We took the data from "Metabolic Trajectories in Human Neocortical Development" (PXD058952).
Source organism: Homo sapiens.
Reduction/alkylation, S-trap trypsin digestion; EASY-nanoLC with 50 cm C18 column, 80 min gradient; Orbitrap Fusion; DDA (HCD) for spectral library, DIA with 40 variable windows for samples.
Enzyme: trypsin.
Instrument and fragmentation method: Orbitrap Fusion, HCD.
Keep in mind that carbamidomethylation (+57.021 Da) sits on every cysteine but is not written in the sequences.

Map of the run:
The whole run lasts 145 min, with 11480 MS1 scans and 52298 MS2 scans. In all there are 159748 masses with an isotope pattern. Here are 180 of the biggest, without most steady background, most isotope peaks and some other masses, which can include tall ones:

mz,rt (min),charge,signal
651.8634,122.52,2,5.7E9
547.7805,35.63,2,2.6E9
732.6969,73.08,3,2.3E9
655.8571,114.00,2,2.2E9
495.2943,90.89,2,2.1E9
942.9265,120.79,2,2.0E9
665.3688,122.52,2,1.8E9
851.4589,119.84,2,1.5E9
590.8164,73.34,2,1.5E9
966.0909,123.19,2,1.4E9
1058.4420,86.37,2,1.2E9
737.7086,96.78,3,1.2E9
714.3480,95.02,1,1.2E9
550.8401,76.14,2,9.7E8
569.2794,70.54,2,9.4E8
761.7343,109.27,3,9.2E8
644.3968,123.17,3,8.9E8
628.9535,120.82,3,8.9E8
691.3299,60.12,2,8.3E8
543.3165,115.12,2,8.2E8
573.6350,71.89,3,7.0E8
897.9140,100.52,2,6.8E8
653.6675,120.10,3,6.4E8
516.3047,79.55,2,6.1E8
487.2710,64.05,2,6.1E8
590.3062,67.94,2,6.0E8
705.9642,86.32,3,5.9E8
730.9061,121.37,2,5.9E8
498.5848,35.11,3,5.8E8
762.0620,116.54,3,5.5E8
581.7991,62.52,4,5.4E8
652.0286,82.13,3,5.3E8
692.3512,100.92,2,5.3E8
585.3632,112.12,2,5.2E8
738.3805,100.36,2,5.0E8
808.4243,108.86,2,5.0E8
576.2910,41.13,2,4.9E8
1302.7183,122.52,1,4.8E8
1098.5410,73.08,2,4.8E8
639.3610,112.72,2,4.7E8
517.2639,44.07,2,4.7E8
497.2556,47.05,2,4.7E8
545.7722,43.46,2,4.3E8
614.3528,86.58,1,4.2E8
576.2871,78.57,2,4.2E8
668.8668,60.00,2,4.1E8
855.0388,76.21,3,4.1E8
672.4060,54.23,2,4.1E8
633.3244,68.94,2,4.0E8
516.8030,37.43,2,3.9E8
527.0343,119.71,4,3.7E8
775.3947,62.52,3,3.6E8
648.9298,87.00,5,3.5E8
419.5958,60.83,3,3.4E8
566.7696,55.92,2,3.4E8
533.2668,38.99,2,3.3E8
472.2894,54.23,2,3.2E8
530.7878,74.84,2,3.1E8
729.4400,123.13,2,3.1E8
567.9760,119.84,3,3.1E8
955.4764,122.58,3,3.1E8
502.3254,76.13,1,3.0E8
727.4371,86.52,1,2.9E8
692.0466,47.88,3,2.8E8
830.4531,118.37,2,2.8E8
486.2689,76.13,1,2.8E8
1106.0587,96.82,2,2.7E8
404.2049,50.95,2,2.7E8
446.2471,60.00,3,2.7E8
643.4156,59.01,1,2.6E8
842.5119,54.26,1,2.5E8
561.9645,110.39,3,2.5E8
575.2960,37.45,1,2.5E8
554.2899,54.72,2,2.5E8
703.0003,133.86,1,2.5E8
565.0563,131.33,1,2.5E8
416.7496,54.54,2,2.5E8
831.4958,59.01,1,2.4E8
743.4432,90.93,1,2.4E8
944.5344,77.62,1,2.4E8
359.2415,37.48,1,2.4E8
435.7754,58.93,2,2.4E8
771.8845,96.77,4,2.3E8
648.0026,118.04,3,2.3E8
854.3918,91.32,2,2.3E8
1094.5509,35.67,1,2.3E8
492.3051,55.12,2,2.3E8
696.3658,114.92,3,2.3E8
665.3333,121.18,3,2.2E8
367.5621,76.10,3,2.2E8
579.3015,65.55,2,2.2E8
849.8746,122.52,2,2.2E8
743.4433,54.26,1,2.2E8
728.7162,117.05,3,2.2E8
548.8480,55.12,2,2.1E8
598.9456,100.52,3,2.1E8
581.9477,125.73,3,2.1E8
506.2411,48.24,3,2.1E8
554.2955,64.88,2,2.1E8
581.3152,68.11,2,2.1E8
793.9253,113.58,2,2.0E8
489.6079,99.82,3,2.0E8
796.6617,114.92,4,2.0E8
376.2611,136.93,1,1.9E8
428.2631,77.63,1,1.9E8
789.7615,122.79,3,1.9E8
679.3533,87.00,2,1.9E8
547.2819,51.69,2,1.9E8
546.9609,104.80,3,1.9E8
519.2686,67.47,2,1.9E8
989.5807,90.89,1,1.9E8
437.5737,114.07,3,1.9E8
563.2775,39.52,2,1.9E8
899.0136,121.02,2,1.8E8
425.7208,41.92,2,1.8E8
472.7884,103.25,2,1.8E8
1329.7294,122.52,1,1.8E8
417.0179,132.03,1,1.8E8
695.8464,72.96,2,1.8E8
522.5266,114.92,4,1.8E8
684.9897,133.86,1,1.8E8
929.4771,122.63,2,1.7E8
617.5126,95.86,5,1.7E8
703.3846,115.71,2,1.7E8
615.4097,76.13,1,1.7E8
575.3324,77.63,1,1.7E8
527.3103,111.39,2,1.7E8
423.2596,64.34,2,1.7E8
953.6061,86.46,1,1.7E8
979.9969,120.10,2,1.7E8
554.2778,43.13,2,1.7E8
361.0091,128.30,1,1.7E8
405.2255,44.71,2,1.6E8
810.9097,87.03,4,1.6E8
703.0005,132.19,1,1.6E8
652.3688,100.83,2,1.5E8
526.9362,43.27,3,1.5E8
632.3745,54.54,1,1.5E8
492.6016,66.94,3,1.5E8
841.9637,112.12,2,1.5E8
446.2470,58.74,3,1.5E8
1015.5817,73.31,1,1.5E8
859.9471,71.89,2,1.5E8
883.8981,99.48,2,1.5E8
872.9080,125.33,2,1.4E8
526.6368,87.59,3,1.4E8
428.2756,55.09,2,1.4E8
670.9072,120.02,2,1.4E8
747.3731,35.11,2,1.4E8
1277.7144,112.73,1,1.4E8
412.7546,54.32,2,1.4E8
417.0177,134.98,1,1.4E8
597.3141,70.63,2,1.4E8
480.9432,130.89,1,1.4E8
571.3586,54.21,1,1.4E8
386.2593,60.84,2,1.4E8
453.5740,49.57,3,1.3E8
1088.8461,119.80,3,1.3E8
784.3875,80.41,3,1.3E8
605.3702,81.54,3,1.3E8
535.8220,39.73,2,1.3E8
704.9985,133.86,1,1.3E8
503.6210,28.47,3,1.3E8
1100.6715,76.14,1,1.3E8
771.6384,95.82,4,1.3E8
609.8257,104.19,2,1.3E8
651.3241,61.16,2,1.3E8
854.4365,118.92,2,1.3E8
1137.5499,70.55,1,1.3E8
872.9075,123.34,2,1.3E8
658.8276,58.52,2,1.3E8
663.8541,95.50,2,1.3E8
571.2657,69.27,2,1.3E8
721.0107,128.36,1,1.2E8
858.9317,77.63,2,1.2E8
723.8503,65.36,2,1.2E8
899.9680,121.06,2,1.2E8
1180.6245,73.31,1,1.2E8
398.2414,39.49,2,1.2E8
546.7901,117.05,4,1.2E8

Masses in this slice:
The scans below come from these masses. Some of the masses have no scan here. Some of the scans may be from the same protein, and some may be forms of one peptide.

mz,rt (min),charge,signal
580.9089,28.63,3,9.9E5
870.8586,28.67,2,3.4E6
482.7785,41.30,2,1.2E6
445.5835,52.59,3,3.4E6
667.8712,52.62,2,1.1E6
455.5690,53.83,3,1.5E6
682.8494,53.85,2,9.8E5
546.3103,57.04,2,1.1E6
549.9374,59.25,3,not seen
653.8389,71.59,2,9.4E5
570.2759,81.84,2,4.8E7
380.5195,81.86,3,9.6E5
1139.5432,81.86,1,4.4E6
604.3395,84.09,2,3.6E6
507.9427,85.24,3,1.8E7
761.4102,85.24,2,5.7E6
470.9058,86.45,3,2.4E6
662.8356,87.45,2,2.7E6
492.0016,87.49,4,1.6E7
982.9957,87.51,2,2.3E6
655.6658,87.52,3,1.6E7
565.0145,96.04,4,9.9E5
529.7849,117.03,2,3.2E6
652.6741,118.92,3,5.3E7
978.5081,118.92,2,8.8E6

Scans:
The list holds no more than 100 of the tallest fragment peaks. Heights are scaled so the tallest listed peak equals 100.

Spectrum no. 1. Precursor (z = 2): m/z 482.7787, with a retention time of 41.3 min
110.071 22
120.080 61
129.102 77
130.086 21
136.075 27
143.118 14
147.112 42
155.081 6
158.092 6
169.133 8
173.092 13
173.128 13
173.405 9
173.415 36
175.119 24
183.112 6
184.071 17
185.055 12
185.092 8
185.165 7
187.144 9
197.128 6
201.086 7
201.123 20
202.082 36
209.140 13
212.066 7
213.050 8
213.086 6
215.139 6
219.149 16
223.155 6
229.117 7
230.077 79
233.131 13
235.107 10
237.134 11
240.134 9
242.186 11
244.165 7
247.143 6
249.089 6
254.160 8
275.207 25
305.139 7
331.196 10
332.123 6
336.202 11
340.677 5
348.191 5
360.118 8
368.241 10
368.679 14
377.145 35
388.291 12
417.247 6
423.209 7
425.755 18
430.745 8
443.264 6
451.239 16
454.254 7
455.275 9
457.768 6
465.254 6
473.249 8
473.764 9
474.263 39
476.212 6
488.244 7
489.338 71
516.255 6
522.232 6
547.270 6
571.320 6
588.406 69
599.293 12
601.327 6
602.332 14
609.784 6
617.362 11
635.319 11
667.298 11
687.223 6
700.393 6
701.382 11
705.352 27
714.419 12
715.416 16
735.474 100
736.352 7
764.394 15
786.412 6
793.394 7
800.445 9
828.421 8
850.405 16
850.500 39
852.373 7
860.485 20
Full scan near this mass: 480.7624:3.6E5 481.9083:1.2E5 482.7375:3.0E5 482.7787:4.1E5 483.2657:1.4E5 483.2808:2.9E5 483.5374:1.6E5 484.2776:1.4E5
Suggested sequence: NDFVTLKK - near certain
Protein: Keratin, type II cytoskeletal 2 epidermal (KRT2, P35908) (or a close relative), a common contaminant
Ions assigned: 147.11 y1, 275.21 y2, 388.29 y3, 489.34 y4, 588.41 y5, 735.47 y6, 368.24 y6 2+, 850.50 y7, 425.76 y7 2+, 230.08 b2, 377.15 b3, 476.21 b4, 129.10 y1-H2O, 130.09 y1-NH3, 212.07 b2-H2O, 213.05 b2-NH3, 360.12 b3-NH3, 202.08 a2, 474.26 precursor-NH3 2+, 173.13 int. VT-CO, 183.11 int. VT-H2O, 187.14 int. TL-CO, 197.13 int. TL-H2O, 201.12 int. VT, 215.14 int. TL, 219.15 int. FV-CO, 242.19 int. LK, 247.14 int. FV, 348.19 int. FVT, 120.08 imm. F

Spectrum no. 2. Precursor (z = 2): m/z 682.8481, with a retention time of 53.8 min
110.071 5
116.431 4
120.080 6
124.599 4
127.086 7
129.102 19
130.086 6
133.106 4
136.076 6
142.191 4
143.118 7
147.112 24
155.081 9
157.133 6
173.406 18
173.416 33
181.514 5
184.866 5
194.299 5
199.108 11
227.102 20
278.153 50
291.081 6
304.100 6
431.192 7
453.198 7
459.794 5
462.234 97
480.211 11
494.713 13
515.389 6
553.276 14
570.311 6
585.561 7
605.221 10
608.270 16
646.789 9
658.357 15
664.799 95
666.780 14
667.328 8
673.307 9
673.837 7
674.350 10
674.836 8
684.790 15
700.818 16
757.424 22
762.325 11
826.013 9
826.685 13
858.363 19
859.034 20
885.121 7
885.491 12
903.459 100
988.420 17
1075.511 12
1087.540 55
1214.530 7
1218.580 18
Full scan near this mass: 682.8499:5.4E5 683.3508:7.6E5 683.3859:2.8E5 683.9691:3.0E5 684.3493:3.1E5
Suggested sequence: K(me)FGDPVVQSDMK - very likely
Protein: Heat shock 70 kDa protein 1A (HSPA1A, P0DMV8)
Ions assigned: 147.11 y1, 278.15 y2, 480.21 y4, 608.27 y5, 903.46 y8, 1075.51 y10, 462.23 b4, 658.36 b6, 757.42 b7, 1087.54 b10, 1218.58 b11, 129.10 y1-H2O, 130.09 y1-NH3, 673.84 precursor-H2O 2+, 120.08 imm. F

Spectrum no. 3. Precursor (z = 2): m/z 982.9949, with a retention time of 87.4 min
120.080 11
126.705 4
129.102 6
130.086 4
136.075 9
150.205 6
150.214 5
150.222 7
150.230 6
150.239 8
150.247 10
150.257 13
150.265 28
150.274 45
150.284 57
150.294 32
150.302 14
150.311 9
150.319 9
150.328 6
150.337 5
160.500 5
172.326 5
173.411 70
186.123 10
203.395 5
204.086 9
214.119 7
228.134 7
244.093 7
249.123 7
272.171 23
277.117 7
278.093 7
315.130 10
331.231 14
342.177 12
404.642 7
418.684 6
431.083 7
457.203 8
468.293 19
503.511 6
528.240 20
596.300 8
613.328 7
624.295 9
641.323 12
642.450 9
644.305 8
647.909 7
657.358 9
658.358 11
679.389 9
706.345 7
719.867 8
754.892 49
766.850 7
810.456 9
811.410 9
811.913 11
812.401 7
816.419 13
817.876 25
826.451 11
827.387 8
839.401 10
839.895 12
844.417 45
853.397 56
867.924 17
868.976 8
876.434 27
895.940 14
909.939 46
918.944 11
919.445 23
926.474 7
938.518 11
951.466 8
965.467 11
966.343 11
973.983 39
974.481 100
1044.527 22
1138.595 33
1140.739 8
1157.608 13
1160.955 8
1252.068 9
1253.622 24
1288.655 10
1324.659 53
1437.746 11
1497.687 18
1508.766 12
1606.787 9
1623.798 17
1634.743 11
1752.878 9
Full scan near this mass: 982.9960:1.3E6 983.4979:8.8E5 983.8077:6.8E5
Suggested sequence: NVQDAIADAEQRGEHALK - near certain
Protein: Keratin, type II cytoskeletal 2 epidermal (KRT2, P35908) (or a close relative), a common contaminant
Ions assigned: 331.23 y3, 468.29 y4, 810.46 y7, 938.52 y8, 1138.60 y10, 1253.62 y11, 1324.66 y12, 1437.75 y13, 1508.77 y14, 754.89 y14 2+, 1623.80 y15, 812.40 y15 2+, 876.43 y16 2+, 214.12 b2, 342.18 b3, 457.20 b4, 528.24 b5, 641.32 b6, 827.39 b8, 1497.69 b14, 1634.74 b15, 817.88 b15 2+, 853.40 b16 2+, 909.94 b17 2+, 129.10 y1-H2O, 130.09 y1-NH3, 1606.79 y15-NH3, 867.92 y16-NH3 2+, 624.30 b6-NH3, 186.12 a2, 613.33 a6, 973.98 precursor-H2O 2+, 974.48 precursor-NH3 2+, 228.13 int. VQ, 244.09 int. QD, 315.13 int. QDA

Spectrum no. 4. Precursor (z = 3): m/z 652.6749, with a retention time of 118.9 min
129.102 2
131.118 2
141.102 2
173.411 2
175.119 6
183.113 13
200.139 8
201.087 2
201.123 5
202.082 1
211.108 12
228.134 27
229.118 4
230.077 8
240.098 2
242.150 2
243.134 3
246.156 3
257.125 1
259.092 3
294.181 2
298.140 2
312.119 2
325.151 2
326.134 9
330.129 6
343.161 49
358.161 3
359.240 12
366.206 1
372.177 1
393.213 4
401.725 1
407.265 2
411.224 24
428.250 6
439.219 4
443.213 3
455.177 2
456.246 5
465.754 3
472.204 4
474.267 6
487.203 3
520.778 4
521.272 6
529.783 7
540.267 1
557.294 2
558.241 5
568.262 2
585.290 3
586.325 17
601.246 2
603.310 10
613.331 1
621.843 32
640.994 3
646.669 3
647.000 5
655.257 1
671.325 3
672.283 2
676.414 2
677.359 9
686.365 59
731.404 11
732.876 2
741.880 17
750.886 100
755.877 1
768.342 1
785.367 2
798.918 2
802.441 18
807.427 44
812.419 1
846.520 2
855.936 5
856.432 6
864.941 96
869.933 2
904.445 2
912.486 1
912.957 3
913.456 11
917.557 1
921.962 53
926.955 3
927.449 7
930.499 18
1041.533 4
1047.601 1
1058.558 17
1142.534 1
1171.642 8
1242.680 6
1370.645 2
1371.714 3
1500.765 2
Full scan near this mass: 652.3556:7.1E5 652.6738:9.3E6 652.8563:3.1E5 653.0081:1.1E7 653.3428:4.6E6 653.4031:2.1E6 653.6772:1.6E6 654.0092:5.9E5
Suggested sequence: LNDLEEALQQAKEDLAR - near certain
Protein: Keratin, type II cytoskeletal 2 epidermal (KRT2, P35908) (or a close relative), a common contaminant
Ions assigned: 175.12 y1, 246.16 y2, 359.24 y3, 474.27 y4, 603.31 y5, 731.40 y6, 366.21 y6 2+, 802.44 y7, 401.73 y7 2+, 930.50 y8, 465.75 y8 2+, 1058.56 y9, 529.78 y9 2+, 1171.64 y10, 586.33 y10 2+, 1242.68 y11, 621.84 y11 2+, 1371.71 y12, 686.37 y12 2+, 1500.77 y13, 750.89 y13 2+, 807.43 y14 2+, 864.94 y15 2+, 921.96 y16 2+, 228.13 b2, 343.16 b3, 456.25 b4, 585.29 b5, 785.37 b7, 677.36 b12 2+, 741.88 b13 2+, 855.94 b15 2+, 393.21 y7-NH3 2+, 912.49 y8-H2O, 1041.53 y9-NH3, 520.78 y9-H2O 2+, 521.27 y9-NH3 2+, 613.33 y11-NH3 2+, 798.92 y14-NH3 2+, 856.43 y15-NH3 2+, 912.96 y16-H2O 2+, 211.11 b2-NH3, 325.15 b3-H2O, 326.13 b3-NH3, 439.22 b4-NH3, 568.26 b5-NH3, 768.34 b7-NH3, 732.88 b13-H2O 2+, 200.14 a2, 428.25 a4, 557.29 a5, 646.67 precursor-H2O 3+, 647.00 precursor-NH3 3+, 201.09 int. EA, 201.12 int. DL-CO, 202.08 int. ND-CO, 229.12 int. DL, 230.08 int. ND, 242.15 int. LQ, 243.13 int. LE, 257.13 int. QQ, 259.09 int. EE, 312.12 int. EEA-H2O, 330.13 int. EEA, 358.16 int. DLE, 372.18 int. LEE, 443.21 int. LEEA, 472.20 int. NDLE, 487.20 int. DLEE

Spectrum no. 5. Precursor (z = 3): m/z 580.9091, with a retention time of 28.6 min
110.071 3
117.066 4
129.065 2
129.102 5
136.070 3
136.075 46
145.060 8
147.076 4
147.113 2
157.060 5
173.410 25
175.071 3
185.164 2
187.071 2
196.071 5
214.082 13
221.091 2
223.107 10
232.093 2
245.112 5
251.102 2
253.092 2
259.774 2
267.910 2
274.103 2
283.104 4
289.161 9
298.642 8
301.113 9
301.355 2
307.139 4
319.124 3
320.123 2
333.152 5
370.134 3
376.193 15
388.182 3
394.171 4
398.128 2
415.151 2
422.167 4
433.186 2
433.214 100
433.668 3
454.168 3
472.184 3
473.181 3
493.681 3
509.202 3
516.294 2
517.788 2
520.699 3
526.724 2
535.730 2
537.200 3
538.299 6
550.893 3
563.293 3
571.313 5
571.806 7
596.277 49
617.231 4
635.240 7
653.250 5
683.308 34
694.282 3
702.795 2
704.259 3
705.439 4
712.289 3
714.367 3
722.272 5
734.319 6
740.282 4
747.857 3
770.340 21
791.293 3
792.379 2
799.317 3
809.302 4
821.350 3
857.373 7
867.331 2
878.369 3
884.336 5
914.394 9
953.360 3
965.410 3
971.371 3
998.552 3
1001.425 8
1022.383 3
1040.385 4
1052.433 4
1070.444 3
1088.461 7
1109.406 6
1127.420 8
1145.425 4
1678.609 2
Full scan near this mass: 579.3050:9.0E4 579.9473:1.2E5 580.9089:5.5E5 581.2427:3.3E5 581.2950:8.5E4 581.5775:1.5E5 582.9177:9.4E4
Suggested sequence: GSSSGGGYSSGSSSYGSGGR - near certain
Protein: Keratin, type II cytoskeletal 2 epidermal (KRT2, P35908) (or a close relative), a common contaminant
Ions assigned: 289.16 y3, 376.19 y4, 433.21 y5, 596.28 y6, 298.64 y6 2+, 683.31 y7, 770.34 y8, 857.37 y9, 914.39 y10, 1001.43 y11, 1088.46 y12, 145.06 b2, 232.09 b3, 319.12 b4, 653.25 b8, 740.28 b9, 884.34 b11, 971.37 b12, 1145.43 b14, 333.15 y7-H2O 2+, 1070.44 y12-H2O, 535.73 y12-H2O 2+, 702.80 y16-H2O 2+, 214.08 b3-H2O, 301.11 b4-H2O, 635.24 b8-H2O, 722.27 b9-H2O, 809.30 b10-H2O, 953.36 b12-H2O, 1040.39 b13-H2O, 1127.42 b14-H2O, 117.07 a2, 712.29 a9, 147.08 int. SS-CO, 157.06 int. SS-H2O, 175.07 int. SS, 221.09 int. GY, 223.11 int. YS-CO, 251.10 int. YS, 136.08 imm. Y

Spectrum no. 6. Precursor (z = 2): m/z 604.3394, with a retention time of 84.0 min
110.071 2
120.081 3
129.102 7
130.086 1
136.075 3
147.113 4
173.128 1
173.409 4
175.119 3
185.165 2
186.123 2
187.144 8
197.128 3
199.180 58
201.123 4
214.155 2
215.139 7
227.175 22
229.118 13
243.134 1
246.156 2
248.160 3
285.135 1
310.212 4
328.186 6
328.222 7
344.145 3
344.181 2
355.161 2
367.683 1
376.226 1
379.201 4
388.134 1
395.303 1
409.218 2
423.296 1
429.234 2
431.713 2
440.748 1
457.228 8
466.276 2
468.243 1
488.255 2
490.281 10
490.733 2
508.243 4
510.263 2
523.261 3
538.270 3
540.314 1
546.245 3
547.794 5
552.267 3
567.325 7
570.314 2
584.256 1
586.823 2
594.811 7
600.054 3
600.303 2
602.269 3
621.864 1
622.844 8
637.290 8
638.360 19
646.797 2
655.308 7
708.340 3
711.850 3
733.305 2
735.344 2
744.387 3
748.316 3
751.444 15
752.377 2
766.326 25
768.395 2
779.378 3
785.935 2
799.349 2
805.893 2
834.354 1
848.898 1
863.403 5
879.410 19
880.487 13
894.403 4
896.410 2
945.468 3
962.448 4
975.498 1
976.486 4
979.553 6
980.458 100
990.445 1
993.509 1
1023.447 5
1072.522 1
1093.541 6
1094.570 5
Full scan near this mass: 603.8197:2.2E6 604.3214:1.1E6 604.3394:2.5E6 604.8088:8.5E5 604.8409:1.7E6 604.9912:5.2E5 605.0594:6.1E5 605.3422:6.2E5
Suggested sequence: LDVEIATYRK - near certain
Protein: Keratin, type II cytoskeletal 2 epidermal (KRT2, P35908) (or a close relative), a common contaminant
Ions assigned: 147.11 y1, 466.28 y3, 567.33 y4, 638.36 y5, 751.44 y6, 376.23 y6 2+, 880.49 y7, 440.75 y7 2+, 979.55 y8, 490.28 y8 2+, 547.79 y9 2+, 229.12 b2, 328.19 b3, 457.23 b4, 570.31 b5, 129.10 y1-H2O, 130.09 y1-NH3, 201.12 a2, 429.23 a4, 344.15 int. DVE, 136.08 imm. Y

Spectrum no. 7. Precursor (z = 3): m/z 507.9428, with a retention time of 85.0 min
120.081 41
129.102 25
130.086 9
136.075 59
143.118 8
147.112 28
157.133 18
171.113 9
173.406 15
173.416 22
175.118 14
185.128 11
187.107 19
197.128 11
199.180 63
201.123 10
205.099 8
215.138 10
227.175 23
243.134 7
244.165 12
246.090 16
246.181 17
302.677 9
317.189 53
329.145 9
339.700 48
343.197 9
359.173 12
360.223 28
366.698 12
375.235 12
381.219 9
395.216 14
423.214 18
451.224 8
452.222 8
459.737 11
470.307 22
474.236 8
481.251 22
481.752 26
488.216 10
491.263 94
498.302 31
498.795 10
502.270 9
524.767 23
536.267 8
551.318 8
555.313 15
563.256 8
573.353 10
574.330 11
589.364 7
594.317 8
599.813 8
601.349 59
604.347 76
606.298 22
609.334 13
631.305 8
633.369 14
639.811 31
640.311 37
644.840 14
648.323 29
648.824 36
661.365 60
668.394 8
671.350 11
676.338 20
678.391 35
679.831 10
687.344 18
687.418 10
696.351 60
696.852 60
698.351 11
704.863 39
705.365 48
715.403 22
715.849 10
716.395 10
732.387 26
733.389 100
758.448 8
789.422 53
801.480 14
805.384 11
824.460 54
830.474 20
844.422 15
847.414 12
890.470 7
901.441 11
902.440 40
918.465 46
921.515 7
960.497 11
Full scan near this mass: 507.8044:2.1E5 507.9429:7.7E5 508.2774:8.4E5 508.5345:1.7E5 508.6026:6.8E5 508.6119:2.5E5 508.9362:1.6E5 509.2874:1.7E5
Suggested sequence: LLRDYQELMNVK - near certain
Protein: Keratin, type II cytoskeletal 2 epidermal (KRT2, P35908) (or a close relative), a common contaminant
Ions assigned: 147.11 y1, 246.18 y2, 360.22 y3, 491.26 y4, 604.35 y5, 302.68 y5 2+, 733.39 y6, 648.32 y10 2+, 704.86 y11 2+, 227.18 b2, 498.30 b4, 661.37 b5, 789.42 b6, 395.22 b6 2+, 918.47 b7, 459.74 b7 2+, 129.10 y1-H2O, 130.09 y1-NH3, 343.20 y3-NH3, 474.24 y4-NH3, 844.42 y7-NH3, 639.81 y10-NH3 2+, 696.35 y11-NH3 2+, 901.44 b7-NH3, 451.22 b7-NH3 2+, 199.18 a2, 470.31 a4, 633.37 a5, 890.47 a7, 502.27 precursor-NH3 3+, 215.14 int. EL-CO, 243.13 int. EL, 246.09 int. MN, 359.17 int. LMN, 488.22 int. ELMN, 563.26 int. RDYQ, 136.08 imm. Y, 640.31 y10-NH3 2+ 13C, 648.82 y10 2+ 13C, 696.85 y11-NH3 2+ 13C, 705.37 y11 2+ 13C

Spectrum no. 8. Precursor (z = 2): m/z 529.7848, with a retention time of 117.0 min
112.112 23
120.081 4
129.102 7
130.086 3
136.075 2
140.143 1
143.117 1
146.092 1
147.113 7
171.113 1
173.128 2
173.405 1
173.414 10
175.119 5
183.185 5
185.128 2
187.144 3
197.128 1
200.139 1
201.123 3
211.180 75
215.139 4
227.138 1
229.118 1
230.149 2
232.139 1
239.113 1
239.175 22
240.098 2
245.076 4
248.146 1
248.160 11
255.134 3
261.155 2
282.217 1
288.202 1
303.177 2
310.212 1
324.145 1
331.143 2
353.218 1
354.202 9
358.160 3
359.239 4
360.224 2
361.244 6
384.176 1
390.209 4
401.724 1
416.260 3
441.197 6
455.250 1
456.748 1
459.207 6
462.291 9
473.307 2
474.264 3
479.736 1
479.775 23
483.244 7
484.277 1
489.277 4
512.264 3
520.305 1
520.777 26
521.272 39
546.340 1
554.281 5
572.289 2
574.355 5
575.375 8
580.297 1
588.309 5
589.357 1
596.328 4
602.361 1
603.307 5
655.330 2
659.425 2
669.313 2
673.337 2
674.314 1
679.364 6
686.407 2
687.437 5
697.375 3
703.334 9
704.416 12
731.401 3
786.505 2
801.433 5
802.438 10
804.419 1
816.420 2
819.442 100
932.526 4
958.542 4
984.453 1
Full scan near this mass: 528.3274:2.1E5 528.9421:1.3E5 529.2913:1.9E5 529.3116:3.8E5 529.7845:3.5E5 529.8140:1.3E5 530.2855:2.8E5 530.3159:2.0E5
Compared with scan 4, this peptide measures about 897.45 Da lighter. Shared peaks include scan 4's y1, y3, y4, y5, y6, y7 and y7 2+.
Suggested sequence: QQAKEDLAR - likely
Protein: Keratin, type II cytoskeletal 2 epidermal (KRT2, P35908) (or a close relative), a common contaminant, if the peptide is right
Ions assigned: 175.12 y1, 359.24 y3, 474.26 y4, 603.31 y5, 731.40 y6, 802.44 y7, 401.72 y7 2+, 456.75 y8-H2O 2+, 239.11 b2-H2O, 240.10 b2-NH3, 520.78 precursor-H2O 2+, 521.27 precursor-NH3 2+

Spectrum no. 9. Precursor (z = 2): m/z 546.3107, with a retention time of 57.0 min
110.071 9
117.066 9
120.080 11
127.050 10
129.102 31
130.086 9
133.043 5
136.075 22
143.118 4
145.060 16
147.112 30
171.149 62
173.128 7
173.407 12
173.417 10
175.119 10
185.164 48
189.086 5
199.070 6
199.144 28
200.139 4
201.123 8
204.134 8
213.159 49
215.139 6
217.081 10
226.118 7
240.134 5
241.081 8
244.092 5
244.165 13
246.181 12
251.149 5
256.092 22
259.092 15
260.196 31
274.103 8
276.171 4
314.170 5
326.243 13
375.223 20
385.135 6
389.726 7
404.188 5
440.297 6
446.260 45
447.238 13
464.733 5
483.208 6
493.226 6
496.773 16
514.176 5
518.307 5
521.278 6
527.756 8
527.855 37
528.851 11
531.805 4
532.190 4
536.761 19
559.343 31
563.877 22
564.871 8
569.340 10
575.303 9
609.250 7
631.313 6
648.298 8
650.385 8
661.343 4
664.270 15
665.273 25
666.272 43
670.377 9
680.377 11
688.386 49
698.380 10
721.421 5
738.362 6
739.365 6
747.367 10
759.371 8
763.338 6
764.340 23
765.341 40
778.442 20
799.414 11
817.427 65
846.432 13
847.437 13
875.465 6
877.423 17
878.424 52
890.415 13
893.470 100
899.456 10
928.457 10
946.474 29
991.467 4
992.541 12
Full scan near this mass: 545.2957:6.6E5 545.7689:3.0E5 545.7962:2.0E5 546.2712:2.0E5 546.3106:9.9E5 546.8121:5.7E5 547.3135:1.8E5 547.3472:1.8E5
Suggested sequence: VVDGAFKEVK - near certain
Protein: Peroxiredoxin-2 (PRDX2, P32119)
Ions assigned: 147.11 y1, 246.18 y2, 375.22 y3, 650.39 y5, 721.42 y6, 778.44 y7, 389.73 y7 2+, 893.47 y8, 447.24 y8 2+, 992.54 y9, 496.77 y9 2+, 199.14 b2, 314.17 b3, 846.43 b8, 129.10 y1-H2O, 130.09 y1-NH3, 875.47 y8-H2O, 171.15 a2, 244.09 int. DGA, 120.08 imm. F, 847.44 b8 13C

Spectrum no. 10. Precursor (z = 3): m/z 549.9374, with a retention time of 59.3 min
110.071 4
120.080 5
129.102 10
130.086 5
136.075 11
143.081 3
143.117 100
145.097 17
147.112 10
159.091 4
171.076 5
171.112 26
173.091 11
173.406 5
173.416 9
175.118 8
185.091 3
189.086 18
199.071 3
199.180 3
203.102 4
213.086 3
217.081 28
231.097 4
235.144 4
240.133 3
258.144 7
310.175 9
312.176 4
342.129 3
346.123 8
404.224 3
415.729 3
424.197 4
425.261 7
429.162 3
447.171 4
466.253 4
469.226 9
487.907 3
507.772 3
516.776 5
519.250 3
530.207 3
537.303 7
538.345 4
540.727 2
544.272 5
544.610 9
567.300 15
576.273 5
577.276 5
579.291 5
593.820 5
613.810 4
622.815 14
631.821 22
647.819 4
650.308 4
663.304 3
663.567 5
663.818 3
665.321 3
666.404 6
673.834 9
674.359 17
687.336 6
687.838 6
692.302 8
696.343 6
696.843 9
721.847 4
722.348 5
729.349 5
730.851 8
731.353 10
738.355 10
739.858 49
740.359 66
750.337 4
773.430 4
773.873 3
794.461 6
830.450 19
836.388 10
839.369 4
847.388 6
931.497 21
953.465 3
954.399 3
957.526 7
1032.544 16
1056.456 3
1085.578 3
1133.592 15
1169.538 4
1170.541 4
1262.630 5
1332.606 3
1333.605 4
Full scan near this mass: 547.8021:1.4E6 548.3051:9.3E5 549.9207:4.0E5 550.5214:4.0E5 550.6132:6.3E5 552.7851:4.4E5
Suggested sequence: TAECTQYQQILHR - very likely
Protein: Calcium-responsive transactivator (SS18L1, O75177)
Ions assigned: 175.12 y1, 312.18 y2, 425.26 y3, 538.35 y4, 666.40 y5, 794.46 y6, 957.53 y7, 1085.58 y8, 593.82 y9 2+, 673.83 y10 2+, 738.36 y11 2+, 773.87 y12 2+, 173.09 b2, 665.32 y10-NH3 2+, 729.35 y11-H2O 2+, 145.10 a2, 110.07 imm. H, 136.08 imm. Y

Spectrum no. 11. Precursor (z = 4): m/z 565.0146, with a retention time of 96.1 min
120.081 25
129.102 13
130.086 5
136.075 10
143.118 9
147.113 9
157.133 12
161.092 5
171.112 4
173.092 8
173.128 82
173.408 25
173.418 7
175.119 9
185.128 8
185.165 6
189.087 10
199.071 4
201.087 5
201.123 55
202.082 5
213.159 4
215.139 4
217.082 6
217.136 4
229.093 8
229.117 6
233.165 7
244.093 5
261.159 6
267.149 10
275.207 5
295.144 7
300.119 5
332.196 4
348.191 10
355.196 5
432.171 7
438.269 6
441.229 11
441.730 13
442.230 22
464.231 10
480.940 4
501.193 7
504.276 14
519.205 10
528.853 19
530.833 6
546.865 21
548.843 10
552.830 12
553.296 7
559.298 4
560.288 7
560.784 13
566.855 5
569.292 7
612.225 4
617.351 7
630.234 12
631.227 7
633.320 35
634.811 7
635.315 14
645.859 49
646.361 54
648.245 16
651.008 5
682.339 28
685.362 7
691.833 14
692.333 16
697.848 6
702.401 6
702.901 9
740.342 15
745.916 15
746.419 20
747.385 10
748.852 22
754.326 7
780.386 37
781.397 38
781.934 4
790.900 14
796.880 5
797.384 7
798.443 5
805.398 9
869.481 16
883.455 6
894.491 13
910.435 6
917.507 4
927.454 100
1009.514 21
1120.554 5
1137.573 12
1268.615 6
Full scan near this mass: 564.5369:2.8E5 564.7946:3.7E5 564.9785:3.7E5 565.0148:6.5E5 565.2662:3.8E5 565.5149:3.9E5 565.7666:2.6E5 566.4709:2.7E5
Suggested sequence: TSQN(deam)SELNNMQDLVEDYKK - toss-up / TSQ(deam)NSELNNMQDLVEDYKK - toss-up
Protein: Keratin, type II cytoskeletal 2 epidermal (KRT2, P35908) (or a close relative), a common contaminant
Ions assigned (best match): 147.11 y1, 275.21 y2, 438.27 y3, 553.30 y4, 682.34 y5, 894.49 y7, 1009.51 y8, 1137.57 y9, 569.29 y9 2+, 1268.62 y10, 634.81 y10 2+, 691.83 y11 2+, 748.85 y12 2+, 805.40 y13 2+, 189.09 b2, 432.17 b4, 519.21 b5, 648.25 b6, 129.10 y1-H2O, 130.09 y1-NH3, 1120.55 y9-NH3, 560.29 y9-H2O 2+, 560.78 y9-NH3 2+, 740.34 y12-NH3 2+, 796.88 y13-NH3 2+, 300.12 b3-NH3, 501.19 b5-H2O, 630.23 b6-H2O, 161.09 a2, 136.08 imm. Y, 692.33 y11 2+ 13C, 797.38 y13-NH3 2+ 13C

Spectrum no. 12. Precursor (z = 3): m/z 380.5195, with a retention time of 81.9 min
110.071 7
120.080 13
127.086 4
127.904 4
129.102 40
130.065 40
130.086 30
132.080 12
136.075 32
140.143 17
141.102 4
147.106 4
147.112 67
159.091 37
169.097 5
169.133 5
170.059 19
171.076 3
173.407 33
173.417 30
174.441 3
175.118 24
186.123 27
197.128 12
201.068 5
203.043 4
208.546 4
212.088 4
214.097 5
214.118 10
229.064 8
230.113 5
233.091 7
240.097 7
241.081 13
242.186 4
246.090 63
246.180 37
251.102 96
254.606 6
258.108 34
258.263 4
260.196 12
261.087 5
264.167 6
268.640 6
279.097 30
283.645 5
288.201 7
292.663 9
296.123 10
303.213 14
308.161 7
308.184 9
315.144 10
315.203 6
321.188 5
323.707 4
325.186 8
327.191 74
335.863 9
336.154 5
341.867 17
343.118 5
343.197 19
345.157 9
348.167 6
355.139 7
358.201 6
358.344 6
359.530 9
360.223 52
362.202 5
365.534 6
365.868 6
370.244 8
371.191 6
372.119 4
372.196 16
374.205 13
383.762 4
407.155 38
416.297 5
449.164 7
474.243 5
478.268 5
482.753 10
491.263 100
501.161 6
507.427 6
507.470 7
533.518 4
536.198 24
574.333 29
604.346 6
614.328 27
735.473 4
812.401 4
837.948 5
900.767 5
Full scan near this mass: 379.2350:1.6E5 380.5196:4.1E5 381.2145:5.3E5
Relative to scan 7, this peptide measures about 382.27 Da lighter. Recurring here: scan 7's y1, y2, y3, y4 and y5. Shifted by that mass: that scan's b5 to 279.10 (b2 here), b6 to 407.16 (b3 here), b7 to 536.20 (b4 here).
Suggested sequence: DYQELMNVK - near certain
Protein: Keratin, type II cytoskeletal 2 epidermal (KRT2, P35908) (or a close relative), a common contaminant
Ions assigned: 147.11 y1, 246.18 y2, 360.22 y3, 491.26 y4, 604.35 y5, 279.10 b2, 407.16 b3, 536.20 b4, 129.10 y1-H2O, 130.09 y1-NH3, 343.20 y3-NH3, 261.09 b2-H2O, 251.10 a2, 345.16 int. MNV, 371.19 int. QEL, 136.08 imm. Y

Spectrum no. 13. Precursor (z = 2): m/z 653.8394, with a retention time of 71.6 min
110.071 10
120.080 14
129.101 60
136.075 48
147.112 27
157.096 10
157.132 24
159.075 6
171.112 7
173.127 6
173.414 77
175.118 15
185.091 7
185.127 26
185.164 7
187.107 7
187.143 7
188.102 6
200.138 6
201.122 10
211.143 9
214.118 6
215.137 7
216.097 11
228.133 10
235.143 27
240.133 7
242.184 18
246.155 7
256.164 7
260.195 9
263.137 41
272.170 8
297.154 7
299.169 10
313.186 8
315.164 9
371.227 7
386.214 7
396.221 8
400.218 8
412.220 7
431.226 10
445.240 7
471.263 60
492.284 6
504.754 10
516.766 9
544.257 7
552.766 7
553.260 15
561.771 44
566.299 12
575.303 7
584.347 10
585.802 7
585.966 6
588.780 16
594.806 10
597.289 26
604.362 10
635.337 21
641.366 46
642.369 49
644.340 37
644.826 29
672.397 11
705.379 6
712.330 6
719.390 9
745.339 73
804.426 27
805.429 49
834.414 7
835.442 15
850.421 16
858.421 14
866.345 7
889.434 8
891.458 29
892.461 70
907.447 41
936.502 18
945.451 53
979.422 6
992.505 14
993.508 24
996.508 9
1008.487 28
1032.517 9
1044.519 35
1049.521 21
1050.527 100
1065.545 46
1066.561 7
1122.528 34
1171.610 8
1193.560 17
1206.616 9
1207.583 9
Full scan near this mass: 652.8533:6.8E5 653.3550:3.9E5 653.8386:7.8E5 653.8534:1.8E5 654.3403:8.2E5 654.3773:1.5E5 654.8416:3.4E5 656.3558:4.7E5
Suggested sequence: IANTGMDTDKIK - near certain
Protein: T-complex protein 1 subunit beta (CCT2, P78371)
Ions assigned: 147.11 y1, 260.20 y2, 604.36 y5, 719.39 y6, 850.42 y7, 907.45 y8, 1008.49 y9, 504.75 y9 2+, 1122.53 y10, 561.77 y10 2+, 1193.56 y11, 597.29 y11 2+, 185.13 b2, 299.17 b3, 400.22 b4, 129.10 y1-H2O, 242.18 y2-H2O, 889.43 y8-H2O, 552.77 y10-H2O 2+, 553.26 y10-NH3 2+, 588.78 y11-NH3 2+, 157.13 a2, 644.83 precursor-H2O 2+

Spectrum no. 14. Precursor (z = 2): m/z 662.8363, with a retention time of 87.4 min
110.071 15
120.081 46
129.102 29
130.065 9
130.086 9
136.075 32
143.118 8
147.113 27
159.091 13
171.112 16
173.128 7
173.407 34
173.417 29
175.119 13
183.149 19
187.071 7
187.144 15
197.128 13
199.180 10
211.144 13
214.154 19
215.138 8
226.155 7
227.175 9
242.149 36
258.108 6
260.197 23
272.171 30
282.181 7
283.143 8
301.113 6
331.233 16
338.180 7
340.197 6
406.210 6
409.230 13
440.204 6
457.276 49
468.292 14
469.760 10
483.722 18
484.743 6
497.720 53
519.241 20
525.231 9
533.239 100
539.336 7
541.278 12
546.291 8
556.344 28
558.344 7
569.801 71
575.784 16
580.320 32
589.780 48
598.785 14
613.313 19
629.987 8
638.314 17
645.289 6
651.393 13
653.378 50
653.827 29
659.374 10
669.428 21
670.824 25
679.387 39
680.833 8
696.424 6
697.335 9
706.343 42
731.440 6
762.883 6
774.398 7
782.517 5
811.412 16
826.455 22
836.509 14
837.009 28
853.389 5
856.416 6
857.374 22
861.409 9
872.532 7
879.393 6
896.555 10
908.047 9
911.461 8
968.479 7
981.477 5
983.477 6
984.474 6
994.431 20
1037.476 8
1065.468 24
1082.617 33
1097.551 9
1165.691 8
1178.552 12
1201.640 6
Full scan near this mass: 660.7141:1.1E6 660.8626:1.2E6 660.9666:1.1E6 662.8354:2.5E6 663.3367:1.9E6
Against scan 3, the neutral mass is about 640.32 Da lighter. The peaks in common include that scan's y3 and y4. Moved by the same mass, divided by the ion's charge: scan 3's b8 to 187.07 (b2 here), b14 to 857.37 (b8 here), b15 to 994.43 (b9 here), b15 2+ to 497.72 (b9 2+ here), b16 2+ to 533.24 (b10 2+ here).
Suggested sequence: ADAEQRGEHALK - near certain
Protein: Keratin, type II cytoskeletal 2 epidermal (KRT2, P35908) (or a close relative), a common contaminant
Ions assigned: 147.11 y1, 260.20 y2, 331.23 y3, 468.29 y4, 469.76 y8 2+, 569.80 y10 2+, 187.07 b2, 258.11 b3, 857.37 b8, 994.43 b9, 497.72 b9 2+, 1065.47 b10, 533.24 b10 2+, 1178.55 b11, 589.78 b11 2+, 129.10 y1-H2O, 130.09 y1-NH3, 1037.48 a10, 653.83 precursor-H2O 2+, 110.07 imm. H

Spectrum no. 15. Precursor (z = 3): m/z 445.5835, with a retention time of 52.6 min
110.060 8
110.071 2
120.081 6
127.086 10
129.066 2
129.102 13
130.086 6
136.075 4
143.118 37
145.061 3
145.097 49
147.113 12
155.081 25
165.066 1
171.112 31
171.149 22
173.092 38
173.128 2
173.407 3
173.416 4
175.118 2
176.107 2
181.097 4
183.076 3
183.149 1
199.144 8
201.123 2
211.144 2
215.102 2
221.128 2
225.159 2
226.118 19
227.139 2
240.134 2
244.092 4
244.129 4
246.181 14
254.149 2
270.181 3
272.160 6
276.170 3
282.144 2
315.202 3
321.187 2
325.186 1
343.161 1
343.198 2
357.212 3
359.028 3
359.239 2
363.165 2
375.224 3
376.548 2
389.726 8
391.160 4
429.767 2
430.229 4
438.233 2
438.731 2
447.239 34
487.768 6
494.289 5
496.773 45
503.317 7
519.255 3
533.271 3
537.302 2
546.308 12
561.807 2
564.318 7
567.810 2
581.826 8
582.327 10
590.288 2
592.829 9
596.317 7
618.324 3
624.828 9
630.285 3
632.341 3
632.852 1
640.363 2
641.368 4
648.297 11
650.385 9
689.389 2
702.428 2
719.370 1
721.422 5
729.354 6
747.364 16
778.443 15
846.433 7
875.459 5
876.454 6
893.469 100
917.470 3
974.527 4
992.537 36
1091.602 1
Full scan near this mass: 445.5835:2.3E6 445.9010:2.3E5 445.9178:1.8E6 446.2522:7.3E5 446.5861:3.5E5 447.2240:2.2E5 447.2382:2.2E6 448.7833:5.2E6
Against scan 9, this peptide measures about 243.12 Da heavier. Shared peaks include that scan's y5, y6, y7, y7 2+, y8, y8 2+, y9 and y9 2+.
Suggested sequence: ATAVVDGAFKEVK - near certain
Protein: Peroxiredoxin-2 (PRDX2, P32119)
Ions assigned: 147.11 y1, 246.18 y2, 375.22 y3, 503.32 y4, 650.39 y5, 721.42 y6, 778.44 y7, 389.73 y7 2+, 893.47 y8, 447.24 y8 2+, 992.54 y9, 496.77 y9 2+, 1091.60 y10, 546.31 y10 2+, 581.83 y11 2+, 173.09 b2, 244.13 b3, 343.20 b4, 129.10 y1-H2O, 130.09 y1-NH3, 357.21 y3-H2O, 875.46 y8-H2O, 438.23 y8-H2O 2+, 974.53 y9-H2O, 487.77 y9-H2O 2+, 537.30 y10-H2O 2+, 155.08 b2-H2O, 226.12 b3-H2O, 325.19 b4-H2O, 145.10 a2, 315.20 a4, 129.07 int. GA, 143.12 int. AV-CO, 171.11 int. AV, 171.15 int. VV-CO, 199.14 int. VV, 215.10 int. VD, 244.09 int. DGA, 254.15 int. TAV-H2O, 270.18 int. AVV, 272.16 int. TAV, 276.17 int. FK, 343.16 int. VDGA, 391.16 int. DGAF, 120.08 imm. F, 438.73 y8-H2O 2+ 13C, 582.33 y11 2+ 13C

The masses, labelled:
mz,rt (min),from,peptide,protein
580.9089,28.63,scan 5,GSSSGGGYSSGSSSYGSGGR,"KRT2 (or a close relative), a contaminant"
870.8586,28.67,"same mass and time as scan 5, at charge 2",GSSSGGGYSSGSSSYGSGGR,"KRT2 (or a close relative), a contaminant"
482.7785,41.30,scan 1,NDFVTLKK,"KRT2 (or a close relative), a contaminant"
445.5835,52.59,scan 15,ATAVVDGAFKEVK,PRDX2
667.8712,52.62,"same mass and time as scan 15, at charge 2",ATAVVDGAFKEVK,PRDX2
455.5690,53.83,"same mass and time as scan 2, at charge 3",K(me)FGDPVVQSDMK,HSPA1A
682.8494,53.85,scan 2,K(me)FGDPVVQSDMK,HSPA1A
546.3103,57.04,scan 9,VVDGAFKEVK,PRDX2
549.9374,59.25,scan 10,TAECTQYQQILHR,SS18L1
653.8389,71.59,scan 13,IANTGMDTDKIK,CCT2
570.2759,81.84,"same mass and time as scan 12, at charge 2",DYQELMNVK,"KRT2 (or a close relative), a contaminant"
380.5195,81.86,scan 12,DYQELMNVK,"KRT2 (or a close relative), a contaminant"
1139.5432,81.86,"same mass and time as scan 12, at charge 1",DYQELMNVK,"KRT2 (or a close relative), a contaminant"
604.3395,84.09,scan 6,LDVEIATYRK,"KRT2 (or a close relative), a contaminant"
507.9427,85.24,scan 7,LLRDYQELMNVK,"KRT2 (or a close relative), a contaminant"
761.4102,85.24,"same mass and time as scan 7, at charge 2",LLRDYQELMNVK,"KRT2 (or a close relative), a contaminant"
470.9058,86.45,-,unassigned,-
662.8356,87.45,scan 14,ADAEQRGEHALK,"KRT2 (or a close relative), a contaminant"
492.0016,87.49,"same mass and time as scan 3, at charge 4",NVQDAIADAEQRGEHALK,"KRT2 (or a close relative), a contaminant"
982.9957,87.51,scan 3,NVQDAIADAEQRGEHALK,"KRT2 (or a close relative), a contaminant"
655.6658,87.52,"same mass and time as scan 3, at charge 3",NVQDAIADAEQRGEHALK,"KRT2 (or a close relative), a contaminant"
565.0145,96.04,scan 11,TSQN(deam)SELNNMQDLVEDYKK (site uncertain),"KRT2 (or a close relative), a contaminant"
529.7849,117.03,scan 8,QQAKEDLAR (uncertain),"KRT2 (or a close relative), a contaminant, if the peptide is right"
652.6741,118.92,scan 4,LNDLEEALQQAKEDLAR,"KRT2 (or a close relative), a contaminant"
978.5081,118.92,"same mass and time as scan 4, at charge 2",LNDLEEALQQAKEDLAR,"KRT2 (or a close relative), a contaminant"

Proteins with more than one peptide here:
- Scans 1, 3, 4, 5, 6, 7, 11, 12 and 14: 9 peptides of Keratin, type II cytoskeletal 2 epidermal (KRT2, P35908), a common contaminant. These scans cover residues 248-266, 280-287, 419-436, 442-470, 473-482 and 525-544 of its 639 residues. 3 of the peptides could also come from a close relative. Scan 8 may belong here too.
- Scans 9 and 15: 2 peptides of Peroxiredoxin-2 (PRDX2, P32119). These scans cover residues 17-29 of its 198 residues.